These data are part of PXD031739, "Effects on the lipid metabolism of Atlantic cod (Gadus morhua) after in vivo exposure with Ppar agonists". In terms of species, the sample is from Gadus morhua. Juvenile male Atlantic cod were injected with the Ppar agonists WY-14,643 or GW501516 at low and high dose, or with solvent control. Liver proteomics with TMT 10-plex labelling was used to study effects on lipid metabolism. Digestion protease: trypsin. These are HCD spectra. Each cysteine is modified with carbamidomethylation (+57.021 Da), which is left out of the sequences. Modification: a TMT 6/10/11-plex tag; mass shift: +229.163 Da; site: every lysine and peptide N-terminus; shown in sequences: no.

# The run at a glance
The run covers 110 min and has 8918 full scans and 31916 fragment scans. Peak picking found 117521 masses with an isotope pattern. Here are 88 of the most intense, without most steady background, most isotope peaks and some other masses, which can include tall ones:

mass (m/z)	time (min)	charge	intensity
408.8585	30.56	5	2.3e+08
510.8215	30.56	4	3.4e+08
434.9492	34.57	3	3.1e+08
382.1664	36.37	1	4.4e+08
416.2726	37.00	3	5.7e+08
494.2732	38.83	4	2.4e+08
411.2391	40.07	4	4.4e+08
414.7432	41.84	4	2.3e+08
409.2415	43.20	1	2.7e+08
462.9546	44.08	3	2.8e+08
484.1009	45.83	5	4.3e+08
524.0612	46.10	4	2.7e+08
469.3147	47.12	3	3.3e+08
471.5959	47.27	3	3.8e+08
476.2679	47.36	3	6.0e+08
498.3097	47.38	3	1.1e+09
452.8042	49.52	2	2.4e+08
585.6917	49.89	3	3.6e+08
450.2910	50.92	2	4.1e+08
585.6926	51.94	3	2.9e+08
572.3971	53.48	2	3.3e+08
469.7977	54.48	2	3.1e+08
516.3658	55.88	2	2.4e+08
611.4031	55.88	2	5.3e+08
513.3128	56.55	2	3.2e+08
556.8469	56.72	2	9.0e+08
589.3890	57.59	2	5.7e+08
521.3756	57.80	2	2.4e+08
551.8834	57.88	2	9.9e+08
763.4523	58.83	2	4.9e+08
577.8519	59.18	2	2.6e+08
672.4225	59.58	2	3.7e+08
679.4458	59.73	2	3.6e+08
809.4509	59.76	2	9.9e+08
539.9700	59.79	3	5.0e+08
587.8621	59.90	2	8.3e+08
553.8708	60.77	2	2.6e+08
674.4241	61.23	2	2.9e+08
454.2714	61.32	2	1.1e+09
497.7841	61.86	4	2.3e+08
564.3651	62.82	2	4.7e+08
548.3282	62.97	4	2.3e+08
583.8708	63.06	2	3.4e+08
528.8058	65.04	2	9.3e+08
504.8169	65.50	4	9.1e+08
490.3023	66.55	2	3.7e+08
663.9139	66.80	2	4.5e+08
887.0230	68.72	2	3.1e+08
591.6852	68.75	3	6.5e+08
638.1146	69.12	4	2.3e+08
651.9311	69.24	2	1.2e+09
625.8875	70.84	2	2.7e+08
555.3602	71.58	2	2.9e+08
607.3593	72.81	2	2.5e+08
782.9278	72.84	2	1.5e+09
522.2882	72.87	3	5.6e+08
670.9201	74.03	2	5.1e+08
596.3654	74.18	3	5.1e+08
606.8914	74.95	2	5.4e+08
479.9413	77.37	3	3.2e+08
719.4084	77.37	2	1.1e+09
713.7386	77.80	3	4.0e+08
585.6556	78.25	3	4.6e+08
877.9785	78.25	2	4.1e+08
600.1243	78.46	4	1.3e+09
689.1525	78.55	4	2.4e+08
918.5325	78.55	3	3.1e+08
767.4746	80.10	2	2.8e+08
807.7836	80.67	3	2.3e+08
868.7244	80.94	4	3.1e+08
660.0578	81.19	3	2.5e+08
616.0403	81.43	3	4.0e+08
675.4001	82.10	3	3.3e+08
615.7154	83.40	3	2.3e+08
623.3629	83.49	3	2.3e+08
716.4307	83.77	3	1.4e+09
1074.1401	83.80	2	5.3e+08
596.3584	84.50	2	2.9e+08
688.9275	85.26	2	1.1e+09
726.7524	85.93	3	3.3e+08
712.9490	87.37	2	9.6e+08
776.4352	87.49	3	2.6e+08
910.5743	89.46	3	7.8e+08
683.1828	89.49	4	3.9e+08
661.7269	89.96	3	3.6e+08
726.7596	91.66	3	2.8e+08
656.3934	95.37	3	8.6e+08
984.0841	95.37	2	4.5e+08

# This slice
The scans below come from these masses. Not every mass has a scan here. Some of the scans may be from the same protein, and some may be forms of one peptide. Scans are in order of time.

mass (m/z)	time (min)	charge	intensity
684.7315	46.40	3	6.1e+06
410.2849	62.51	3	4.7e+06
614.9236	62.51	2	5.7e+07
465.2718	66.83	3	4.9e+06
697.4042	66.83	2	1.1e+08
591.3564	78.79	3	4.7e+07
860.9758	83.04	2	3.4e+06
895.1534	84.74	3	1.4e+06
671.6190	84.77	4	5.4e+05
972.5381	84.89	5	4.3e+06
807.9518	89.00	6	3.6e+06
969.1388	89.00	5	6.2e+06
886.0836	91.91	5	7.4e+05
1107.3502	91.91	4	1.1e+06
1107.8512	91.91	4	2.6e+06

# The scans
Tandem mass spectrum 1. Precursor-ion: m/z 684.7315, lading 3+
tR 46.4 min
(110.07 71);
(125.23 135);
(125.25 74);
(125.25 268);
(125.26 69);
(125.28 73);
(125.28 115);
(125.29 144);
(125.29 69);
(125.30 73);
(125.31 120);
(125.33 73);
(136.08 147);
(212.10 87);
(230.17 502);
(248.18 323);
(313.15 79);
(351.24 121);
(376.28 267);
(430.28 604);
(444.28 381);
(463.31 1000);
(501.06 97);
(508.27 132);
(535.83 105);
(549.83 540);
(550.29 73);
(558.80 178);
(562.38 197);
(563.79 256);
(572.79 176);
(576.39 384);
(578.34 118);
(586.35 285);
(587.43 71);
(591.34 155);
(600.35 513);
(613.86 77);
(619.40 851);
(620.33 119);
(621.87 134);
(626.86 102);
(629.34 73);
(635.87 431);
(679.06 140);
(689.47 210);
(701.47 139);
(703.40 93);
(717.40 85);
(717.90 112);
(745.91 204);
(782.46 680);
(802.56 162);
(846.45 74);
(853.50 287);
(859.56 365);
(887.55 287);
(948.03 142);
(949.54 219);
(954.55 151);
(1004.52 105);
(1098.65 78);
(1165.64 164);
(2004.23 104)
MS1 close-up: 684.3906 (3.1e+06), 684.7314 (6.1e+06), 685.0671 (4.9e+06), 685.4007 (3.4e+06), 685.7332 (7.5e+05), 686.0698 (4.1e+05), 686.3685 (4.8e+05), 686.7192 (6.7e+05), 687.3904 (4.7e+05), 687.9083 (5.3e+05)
Ions assigned: 376.28: y1, 463.31: y2, 562.38: y3, 619.40: y4, 782.46: y5, 853.50: y6, 954.55: y7, 1165.64: y9, 587.43: b1, 701.47: b3, 351.24: b3++, 887.55: b4, 444.28: b4++, 1098.65: b6, 549.83: b6++, 600.35: b7++, 635.87: b8++, 717.40: b9++, 745.91: b10++, 591.34: b7-H2O++, 626.86: b8-H2O++, 859.56: a4, 679.06: parent-NH3+++, 212.10: int PN, 313.15: int PNT, 136.08: imm Y, 230.17: whole tag, 717.90: b9++ iso1
Peptide call: KGGWPNTAYGVSK (prob. 99%)
From: carbonyl reductase (NADPH) (cbr1, A0A8C5CH23)

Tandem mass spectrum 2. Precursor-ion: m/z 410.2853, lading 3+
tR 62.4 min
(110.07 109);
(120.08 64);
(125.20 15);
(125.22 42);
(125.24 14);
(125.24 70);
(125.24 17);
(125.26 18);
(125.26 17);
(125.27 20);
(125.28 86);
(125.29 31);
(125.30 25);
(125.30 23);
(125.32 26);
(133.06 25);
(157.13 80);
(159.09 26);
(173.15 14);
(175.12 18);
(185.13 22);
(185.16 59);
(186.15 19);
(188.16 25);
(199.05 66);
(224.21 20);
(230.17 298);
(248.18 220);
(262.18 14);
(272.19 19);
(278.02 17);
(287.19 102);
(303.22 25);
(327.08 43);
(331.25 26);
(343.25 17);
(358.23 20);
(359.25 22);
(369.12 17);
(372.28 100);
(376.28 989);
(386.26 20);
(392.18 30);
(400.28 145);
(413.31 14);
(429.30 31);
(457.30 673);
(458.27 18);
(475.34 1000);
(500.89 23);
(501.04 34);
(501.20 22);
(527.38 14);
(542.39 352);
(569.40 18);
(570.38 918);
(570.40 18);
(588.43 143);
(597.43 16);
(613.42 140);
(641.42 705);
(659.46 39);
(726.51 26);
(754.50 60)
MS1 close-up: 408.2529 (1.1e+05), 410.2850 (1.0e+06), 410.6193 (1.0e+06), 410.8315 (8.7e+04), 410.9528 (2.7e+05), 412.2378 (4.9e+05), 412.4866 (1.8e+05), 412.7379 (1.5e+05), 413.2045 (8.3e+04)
Ions assigned: 376.28: y1, 475.34: y2, 588.43: y3, 659.46: y4, 287.19: b1, 400.28: b2, 457.30: b3, 570.38: b4, 641.42: b5, 754.50: b6, 359.25: y1-NH3, 372.28: a2, 429.30: a3, 542.39: a4, 613.42: a5, 726.51: a6, 157.13: int LA-CO, 185.13: int LA, 230.17: whole tag
Peptide call: GIGLAIVK (prob. 99%)
From: carbonyl reductase (NADPH) (cbr1, A0A8C5CH23)

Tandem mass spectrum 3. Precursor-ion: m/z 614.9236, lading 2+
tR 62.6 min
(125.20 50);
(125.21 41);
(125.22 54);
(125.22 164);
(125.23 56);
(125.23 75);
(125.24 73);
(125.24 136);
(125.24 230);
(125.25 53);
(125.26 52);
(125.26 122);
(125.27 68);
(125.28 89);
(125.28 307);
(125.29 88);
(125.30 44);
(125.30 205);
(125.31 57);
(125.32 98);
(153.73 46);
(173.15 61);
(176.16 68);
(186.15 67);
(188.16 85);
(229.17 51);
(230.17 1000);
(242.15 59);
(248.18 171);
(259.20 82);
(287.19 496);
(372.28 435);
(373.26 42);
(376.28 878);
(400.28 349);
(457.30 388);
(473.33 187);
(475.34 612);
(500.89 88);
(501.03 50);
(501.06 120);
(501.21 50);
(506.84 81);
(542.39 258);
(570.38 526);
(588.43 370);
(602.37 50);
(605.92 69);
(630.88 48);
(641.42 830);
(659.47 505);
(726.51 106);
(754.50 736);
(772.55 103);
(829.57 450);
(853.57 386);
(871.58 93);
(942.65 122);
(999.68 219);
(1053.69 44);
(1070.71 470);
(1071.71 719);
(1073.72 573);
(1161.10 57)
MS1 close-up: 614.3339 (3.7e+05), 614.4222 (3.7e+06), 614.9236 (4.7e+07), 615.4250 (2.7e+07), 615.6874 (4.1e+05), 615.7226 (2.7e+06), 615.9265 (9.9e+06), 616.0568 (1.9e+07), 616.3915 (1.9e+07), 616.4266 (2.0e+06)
The same neutral mass as scan 2, at another charge and at about the same time. Recurring here: scan 2's b3, b4, b5, b6, y1, y2, y3 and y4.
Ions assigned: 376.28: y1, 475.34: y2, 588.43: y3, 659.47: y4, 772.55: y5, 829.57: y6, 942.65: y7, 287.19: b1, 400.28: b2, 457.30: b3, 570.38: b4, 641.42: b5, 754.50: b6, 853.57: b7, 259.20: a1, 372.28: a2, 542.39: a4, 726.51: a6, 605.92: parent-H2O++, 242.15: int GLA, 230.17: whole tag
Peptide call: GIGLAIVK (prob. 99%)
From: carbonyl reductase (NADPH) (cbr1, A0A8C5CH23)

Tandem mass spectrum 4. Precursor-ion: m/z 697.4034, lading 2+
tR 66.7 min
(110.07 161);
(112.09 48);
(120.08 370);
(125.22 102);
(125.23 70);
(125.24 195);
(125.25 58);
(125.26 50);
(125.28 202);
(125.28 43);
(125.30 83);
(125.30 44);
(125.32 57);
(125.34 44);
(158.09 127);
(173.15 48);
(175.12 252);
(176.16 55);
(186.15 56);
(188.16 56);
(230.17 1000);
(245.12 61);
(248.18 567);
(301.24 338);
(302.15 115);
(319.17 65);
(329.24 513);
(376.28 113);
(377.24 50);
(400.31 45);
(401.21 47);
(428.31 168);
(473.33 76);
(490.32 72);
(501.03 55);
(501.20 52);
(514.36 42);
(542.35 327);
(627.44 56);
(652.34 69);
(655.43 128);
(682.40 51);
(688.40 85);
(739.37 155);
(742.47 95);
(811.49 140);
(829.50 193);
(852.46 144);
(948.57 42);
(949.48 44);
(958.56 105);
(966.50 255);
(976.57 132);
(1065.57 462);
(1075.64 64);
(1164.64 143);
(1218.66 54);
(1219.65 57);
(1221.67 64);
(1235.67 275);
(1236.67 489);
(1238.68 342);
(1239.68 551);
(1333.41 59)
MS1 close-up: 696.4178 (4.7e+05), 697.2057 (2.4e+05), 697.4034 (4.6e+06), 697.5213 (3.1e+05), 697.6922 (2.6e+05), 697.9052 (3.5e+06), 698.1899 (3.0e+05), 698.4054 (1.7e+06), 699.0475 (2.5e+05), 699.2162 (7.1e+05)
Ions assigned: 175.12: y1, 319.17: y3, 652.34: y6, 739.37: y7, 852.46: y8, 966.50: y9, 1065.57: y10, 329.24: b1, 428.31: b2, 542.35: b3, 655.43: b4, 742.47: b5, 829.50: b6, 976.57: b7, 1075.64: b8, 158.09: y1-NH3, 245.12: y2-NH3, 302.15: y3-NH3, 401.21: y4-NH3, 949.48: y9-NH3, 811.49: b6-H2O, 958.56: b7-H2O, 301.24: a1, 400.31: a2, 514.36: a3, 627.44: a4, 948.57: a7, 688.40: parent-H2O++, 112.09: imm R-NH3, 120.08: imm F, 230.17: whole tag
Peptide call: VVNISSFVGSR (prob. 99%)
From: carbonyl reductase (NADPH) (cbr1, A0A8C5CH23)

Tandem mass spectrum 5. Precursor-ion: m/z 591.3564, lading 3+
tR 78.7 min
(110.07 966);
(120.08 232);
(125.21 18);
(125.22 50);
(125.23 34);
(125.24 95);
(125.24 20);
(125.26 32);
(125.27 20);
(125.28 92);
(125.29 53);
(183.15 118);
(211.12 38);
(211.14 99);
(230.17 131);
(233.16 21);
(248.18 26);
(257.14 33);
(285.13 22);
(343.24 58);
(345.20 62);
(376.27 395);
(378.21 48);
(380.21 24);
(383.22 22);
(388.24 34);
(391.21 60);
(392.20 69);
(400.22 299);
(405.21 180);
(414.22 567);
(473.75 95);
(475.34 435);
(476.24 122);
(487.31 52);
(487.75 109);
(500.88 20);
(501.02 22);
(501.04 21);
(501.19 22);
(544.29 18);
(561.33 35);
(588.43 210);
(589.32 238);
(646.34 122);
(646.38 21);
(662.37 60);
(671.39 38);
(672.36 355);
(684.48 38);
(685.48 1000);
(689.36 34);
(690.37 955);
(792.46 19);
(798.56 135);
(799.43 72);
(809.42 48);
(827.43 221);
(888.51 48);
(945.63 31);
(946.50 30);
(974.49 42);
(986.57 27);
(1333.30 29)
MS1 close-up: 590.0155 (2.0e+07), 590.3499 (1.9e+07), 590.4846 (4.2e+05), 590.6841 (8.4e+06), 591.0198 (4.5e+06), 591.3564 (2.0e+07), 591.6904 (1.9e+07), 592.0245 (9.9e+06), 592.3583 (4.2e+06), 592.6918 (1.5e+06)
Ions assigned: 376.27: y1, 475.34: y2, 588.43: y3, 685.48: y4, 343.24: y4++, 798.56: y5, 945.63: y6, 345.20: b1, 476.24: b2, 589.32: b3, 690.37: b4, 827.43: b5, 414.22: b5++, 974.49: b6, 487.75: b6++, 544.29: b7++, 672.36: b4-H2O, 809.42: b5-H2O, 405.21: b5-H2O++, 561.33: a3, 662.37: a4, 799.43: a5, 946.50: a6, 183.15: int LP-CO, 211.14: int LP, 257.14: int HF-CO, 285.13: int HF, 110.07: imm H, 120.08: imm F, 230.17: whole tag
Peptide call: DMLTHFLPLVK (prob. 99%)
From: carbonyl reductase (NADPH) (cbr1, A0A8C5CH23)

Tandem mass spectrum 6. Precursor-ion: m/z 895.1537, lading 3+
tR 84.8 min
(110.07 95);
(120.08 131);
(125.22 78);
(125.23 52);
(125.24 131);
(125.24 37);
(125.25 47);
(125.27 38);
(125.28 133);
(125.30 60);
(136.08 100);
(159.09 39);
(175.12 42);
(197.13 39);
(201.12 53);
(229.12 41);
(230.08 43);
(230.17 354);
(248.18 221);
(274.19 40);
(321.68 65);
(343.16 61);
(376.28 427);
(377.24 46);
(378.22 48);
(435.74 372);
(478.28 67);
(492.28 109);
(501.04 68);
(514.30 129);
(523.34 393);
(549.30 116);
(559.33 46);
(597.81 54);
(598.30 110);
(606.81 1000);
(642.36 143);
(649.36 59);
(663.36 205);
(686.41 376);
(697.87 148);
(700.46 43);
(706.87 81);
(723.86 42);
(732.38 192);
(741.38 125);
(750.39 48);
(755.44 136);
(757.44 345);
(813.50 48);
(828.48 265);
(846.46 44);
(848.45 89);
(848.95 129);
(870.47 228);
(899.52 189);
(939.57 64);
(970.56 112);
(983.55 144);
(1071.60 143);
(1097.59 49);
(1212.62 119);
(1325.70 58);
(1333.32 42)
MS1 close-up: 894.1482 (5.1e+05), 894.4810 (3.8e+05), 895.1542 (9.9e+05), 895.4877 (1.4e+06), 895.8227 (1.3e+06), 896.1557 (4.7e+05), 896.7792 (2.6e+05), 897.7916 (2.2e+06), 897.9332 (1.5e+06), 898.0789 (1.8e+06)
Ions assigned: 376.28: y1, 523.34: y2, 686.41: y3, 757.44: y4, 828.48: y5, 899.52: y6, 970.56: y7, 1071.60: y8, 377.24: b1, 514.30: b2, 642.36: b3, 321.68: b3++, 755.44: b4, 378.22: b4++, 870.47: b5, 435.74: b5++, 983.55: b6, 492.28: b6++, 1097.59: b7, 549.30: b7++, 1212.62: b8, 606.81: b8++, 1325.70: b9, 663.36: b9++, 706.87: b10++, 750.39: b11++, 597.81: b8-H2O++, 598.30: b8-NH3++, 697.87: b10-H2O++, 741.38: b11-H2O++, 848.45: b13-H2O++, 201.12: int LS, 229.12: int LD, 230.08: int ND, 343.16: int DIN, 110.07: imm H, 120.08: imm F, 136.08: imm Y, 230.17: whole tag, 848.95: b13-H2O++ iso1
Peptide call: FHQLDINDLSSITAAAAYFK (prob. 99%)
From: carbonyl reductase (NADPH) (cbr1, A0A8C5CH23)

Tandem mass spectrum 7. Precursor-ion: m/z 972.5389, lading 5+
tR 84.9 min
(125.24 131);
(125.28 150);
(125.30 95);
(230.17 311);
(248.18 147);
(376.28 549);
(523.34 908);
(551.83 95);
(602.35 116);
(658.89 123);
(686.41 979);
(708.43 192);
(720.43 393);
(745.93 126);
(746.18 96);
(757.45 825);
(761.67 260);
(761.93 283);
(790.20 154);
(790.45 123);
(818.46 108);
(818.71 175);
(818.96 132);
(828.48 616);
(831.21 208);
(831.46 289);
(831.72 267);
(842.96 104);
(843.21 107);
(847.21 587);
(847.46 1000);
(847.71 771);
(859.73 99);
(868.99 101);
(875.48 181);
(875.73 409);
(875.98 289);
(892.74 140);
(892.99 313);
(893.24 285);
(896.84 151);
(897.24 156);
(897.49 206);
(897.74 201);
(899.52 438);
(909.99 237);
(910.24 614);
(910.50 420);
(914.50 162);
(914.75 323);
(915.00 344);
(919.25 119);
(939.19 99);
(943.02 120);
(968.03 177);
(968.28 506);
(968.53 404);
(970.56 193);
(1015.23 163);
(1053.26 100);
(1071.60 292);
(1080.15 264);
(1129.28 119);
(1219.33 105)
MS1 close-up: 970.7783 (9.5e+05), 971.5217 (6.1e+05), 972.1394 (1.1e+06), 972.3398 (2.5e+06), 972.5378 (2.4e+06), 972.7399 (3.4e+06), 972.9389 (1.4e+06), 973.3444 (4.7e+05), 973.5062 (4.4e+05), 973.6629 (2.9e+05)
Ions assigned: 376.28: y1, 523.34: y2, 686.41: y3, 757.45: y4, 828.48: y5, 899.52: y6, 970.56: y7, 1071.60: y8, 551.83: b6++, 602.35: b7++, 658.89: b8++, 708.43: b9++, 1080.15: b14++, 720.43: b14+++, 939.19: b19+++, 1015.23: b21+++, 1129.28: b24+++, 968.53: parent-H2O^5, 230.17: whole tag
Peptide call: GKETVETLVSEGLKPM(ox)FHQLDINDLSSITAAAAYFK with an M+2 precursor (prob. 80%)
From: carbonyl reductase (NADPH) (cbr1, A0A8C5CH23), if the peptide is right

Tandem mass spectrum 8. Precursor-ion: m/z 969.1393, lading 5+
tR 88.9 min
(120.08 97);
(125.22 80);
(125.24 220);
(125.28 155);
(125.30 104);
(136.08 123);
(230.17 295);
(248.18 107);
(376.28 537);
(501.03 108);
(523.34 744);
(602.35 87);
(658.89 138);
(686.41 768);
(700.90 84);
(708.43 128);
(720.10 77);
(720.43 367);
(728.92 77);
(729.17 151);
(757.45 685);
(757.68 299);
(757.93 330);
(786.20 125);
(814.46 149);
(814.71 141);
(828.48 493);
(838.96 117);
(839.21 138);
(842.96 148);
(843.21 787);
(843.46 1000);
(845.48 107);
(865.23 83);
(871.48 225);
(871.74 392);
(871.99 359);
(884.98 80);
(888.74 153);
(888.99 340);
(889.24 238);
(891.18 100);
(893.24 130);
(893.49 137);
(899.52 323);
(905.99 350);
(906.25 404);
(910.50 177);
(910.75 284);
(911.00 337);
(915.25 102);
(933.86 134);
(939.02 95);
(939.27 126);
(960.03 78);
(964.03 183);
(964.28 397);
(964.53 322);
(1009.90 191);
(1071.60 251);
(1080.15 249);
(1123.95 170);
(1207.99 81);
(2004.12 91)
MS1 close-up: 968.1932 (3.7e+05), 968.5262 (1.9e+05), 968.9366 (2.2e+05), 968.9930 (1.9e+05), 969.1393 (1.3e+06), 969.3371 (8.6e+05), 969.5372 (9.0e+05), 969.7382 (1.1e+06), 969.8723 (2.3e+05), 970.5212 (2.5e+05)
Ions assigned: 376.28: y1, 523.34: y2, 686.41: y3, 757.45: y4, 828.48: y5, 899.52: y6, 1071.60: y8, 602.35: b7++, 658.89: b8++, 708.43: b9++, 1080.15: b14++, 720.43: b14+++, 845.48: b17+++, 891.18: b18+++, 933.86: b19+++, 1009.90: b21+++, 1123.95: b24+++, 120.08: imm F, 136.08: imm Y, 230.17: whole tag
Peptide call: GKETVETLVSEGLKPMFHQLDINDLSSITAAAAYFK with an M+1 precursor (prob. 85%)
From: carbonyl reductase (NADPH) (cbr1, A0A8C5CH23)

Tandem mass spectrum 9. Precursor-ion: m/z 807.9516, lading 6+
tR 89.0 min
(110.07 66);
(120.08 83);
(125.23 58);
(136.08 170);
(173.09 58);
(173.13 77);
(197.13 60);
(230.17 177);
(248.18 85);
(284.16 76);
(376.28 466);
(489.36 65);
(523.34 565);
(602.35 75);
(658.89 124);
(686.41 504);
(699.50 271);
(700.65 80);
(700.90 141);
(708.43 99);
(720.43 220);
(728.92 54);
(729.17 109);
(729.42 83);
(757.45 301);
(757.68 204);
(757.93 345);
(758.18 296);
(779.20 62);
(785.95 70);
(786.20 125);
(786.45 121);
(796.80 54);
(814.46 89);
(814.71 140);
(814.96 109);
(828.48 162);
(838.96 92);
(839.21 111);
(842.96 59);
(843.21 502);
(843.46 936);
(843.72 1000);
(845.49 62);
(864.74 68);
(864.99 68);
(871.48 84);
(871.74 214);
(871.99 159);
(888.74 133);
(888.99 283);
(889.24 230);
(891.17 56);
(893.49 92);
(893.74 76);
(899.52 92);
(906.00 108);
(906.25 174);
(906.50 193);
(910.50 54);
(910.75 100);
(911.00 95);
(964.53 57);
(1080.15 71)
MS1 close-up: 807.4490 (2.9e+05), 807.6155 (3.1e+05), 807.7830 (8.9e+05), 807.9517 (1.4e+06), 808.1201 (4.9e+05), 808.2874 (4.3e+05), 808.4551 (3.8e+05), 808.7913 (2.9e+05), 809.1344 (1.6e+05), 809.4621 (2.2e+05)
Ions assigned: 376.28: y1, 523.34: y2, 686.41: y3, 757.45: y4, 828.48: y5, 899.52: y6, 602.35: b7++, 658.89: b8++, 708.43: b9++, 1080.15: b14++, 720.43: b14+++, 845.49: b17+++, 891.17: b18+++, 110.07: imm H, 120.08: imm F, 136.08: imm Y, 230.17: whole tag
Peptide call: GKETVETLVSEGLKPMFHQLDINDLSSITAAAAYFK with an M+2 precursor (prob. 85%)
From: carbonyl reductase (NADPH) (cbr1, A0A8C5CH23)

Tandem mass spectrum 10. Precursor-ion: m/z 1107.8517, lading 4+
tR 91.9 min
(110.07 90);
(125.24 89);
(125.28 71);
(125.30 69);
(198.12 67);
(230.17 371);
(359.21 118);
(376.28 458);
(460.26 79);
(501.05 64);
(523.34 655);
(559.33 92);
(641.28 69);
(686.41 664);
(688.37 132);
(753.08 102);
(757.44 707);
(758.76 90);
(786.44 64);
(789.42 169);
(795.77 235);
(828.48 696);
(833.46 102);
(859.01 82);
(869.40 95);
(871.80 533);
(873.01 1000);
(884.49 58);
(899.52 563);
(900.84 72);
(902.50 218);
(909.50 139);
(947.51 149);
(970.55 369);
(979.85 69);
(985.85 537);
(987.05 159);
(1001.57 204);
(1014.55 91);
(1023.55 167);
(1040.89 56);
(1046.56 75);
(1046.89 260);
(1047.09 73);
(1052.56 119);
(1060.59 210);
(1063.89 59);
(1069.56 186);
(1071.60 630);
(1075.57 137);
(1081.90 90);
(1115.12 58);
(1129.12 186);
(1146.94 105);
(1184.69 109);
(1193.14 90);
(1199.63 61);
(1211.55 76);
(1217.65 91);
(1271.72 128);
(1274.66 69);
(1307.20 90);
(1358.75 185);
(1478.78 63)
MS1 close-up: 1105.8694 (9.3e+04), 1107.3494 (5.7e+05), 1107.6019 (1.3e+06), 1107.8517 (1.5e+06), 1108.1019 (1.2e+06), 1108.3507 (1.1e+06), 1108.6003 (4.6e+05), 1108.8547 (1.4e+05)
Ions assigned: 376.28: y1, 523.34: y2, 686.41: y3, 757.44: y4, 828.48: y5, 899.52: y6, 970.55: y7, 1071.60: y8, 1184.69: y9, 1271.72: y10, 1358.75: y11, 359.21: b1, 460.26: b2, 559.33: b3, 688.37: b4, 789.42: b5, 902.50: b6, 1001.57: b7, 1217.65: b9, 1274.66: b10, 873.01: b12++, 987.05: b14++, 1060.59: b15++, 1129.12: b16++, 753.08: b16+++, 1193.14: b17++, 795.77: b17+++, 833.46: b18+++, 1307.20: b19++, 871.80: b19+++, 909.50: b20+++, 947.51: b21+++, 985.85: b22+++, 1023.55: b23+++, 1052.56: b24+++, 884.49: b6-H2O, 1199.63: b9-H2O, 641.28: int PMFHQ, 110.07: imm H, 230.17: whole tag
Peptide call: ETVETLVSEGLKPMFHQLDINDLSSITAAAAYFK with an M+2 precursor (prob. 85%) / ETVETLVSEGLKPMFHQLDIN(deam)DLSSITAAAAYFK with an M+1 precursor (prob. 15%)
Either deamidation, or the instrument picked a heavier isotope.
From: carbonyl reductase (NADPH) (cbr1, A0A8C5CH23)

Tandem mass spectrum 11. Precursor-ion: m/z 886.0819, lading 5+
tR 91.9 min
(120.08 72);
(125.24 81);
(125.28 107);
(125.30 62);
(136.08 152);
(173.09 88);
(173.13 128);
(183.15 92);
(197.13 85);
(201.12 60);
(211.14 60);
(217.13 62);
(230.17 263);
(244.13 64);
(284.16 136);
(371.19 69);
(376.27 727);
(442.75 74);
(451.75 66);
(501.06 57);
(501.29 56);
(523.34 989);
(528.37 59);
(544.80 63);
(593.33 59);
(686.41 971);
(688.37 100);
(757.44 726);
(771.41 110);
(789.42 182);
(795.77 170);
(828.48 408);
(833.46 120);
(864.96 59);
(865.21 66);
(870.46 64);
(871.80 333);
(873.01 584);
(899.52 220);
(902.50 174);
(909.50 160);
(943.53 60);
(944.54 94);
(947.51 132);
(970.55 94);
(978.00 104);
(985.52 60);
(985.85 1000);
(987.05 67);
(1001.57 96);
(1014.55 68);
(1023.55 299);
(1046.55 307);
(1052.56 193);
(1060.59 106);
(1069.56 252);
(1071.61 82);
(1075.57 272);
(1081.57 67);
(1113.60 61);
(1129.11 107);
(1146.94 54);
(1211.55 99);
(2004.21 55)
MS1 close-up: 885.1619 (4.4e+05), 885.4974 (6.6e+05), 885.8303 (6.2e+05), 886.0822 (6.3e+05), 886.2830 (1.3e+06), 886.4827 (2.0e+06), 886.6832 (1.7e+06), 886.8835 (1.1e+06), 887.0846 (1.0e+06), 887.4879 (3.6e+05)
Compared with scan 6, the neutral mass is about 1742.93 Da heavier. Recurring here: scan 6's y1, y2, y3, y4, y5, y6, y7 and y8.
Ions assigned: 376.27: y1, 523.34: y2, 686.41: y3, 757.44: y4, 828.48: y5, 899.52: y6, 970.55: y7, 1071.61: y8, 1113.60: y26+++, 688.37: b4, 789.42: b5, 902.50: b6, 1001.57: b7, 873.01: b12++, 987.05: b14++, 1060.59: b15++, 1129.11: b16++, 795.77: b17+++, 833.46: b18+++, 871.80: b19+++, 909.50: b20+++, 947.51: b21+++, 985.85: b22+++, 1023.55: b23+++, 1052.56: b24+++, 1081.57: b25+++, 771.41: b5-H2O, 173.09: int TA, 173.13: int TV-CO, 201.12: int TV, 244.13: int TAA, 528.37: int GLK, 120.08: imm F, 136.08: imm Y, 230.17: whole tag
Peptide call: ETVETLVSEGLKPMFHQLDINDLSSITAAAAYFK (prob. 99%)
From: carbonyl reductase (NADPH) (cbr1, A0A8C5CH23)

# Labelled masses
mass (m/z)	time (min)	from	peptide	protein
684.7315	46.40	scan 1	KGGWPNTAYGVSK	cbr1
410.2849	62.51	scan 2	GIGLAIVK	cbr1
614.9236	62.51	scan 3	GIGLAIVK	cbr1
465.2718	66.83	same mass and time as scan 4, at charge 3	VVNISSFVGSR	cbr1
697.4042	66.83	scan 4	VVNISSFVGSR	cbr1
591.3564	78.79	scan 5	DMLTHFLPLVK	cbr1
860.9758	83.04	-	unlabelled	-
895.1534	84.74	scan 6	FHQLDINDLSSITAAAAYFK	cbr1
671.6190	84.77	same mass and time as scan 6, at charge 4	FHQLDINDLSSITAAAAYFK	cbr1
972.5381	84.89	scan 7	GKETVETLVSEGLKPM(ox)FHQLDINDLSSITAAAAYFK with an M+2 precursor (uncertain)	cbr1, if the peptide is right
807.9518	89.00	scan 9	GKETVETLVSEGLKPMFHQLDINDLSSITAAAAYFK with an M+2 precursor	cbr1
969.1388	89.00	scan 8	GKETVETLVSEGLKPMFHQLDINDLSSITAAAAYFK with an M+1 precursor	cbr1
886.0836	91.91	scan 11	ETVETLVSEGLKPMFHQLDINDLSSITAAAAYFK	cbr1
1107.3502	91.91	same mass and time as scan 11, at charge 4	ETVETLVSEGLKPMFHQLDINDLSSITAAAAYFK	cbr1
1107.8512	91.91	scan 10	ETVETLVSEGLKPMFHQLDINDLSSITAAAAYFK with an M+2 precursor	cbr1

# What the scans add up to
- Scans 1, 2, 3, 4, 5, 6, 8, 9, 10 and 11: 7 peptides of carbonyl reductase (NADPH) (cbr1, A0A8C5CH23). These scans cover residues 53-60, 80-115, 157-167, 172-182 and 223-235 of its 314 residues. Scan 7 may belong here too.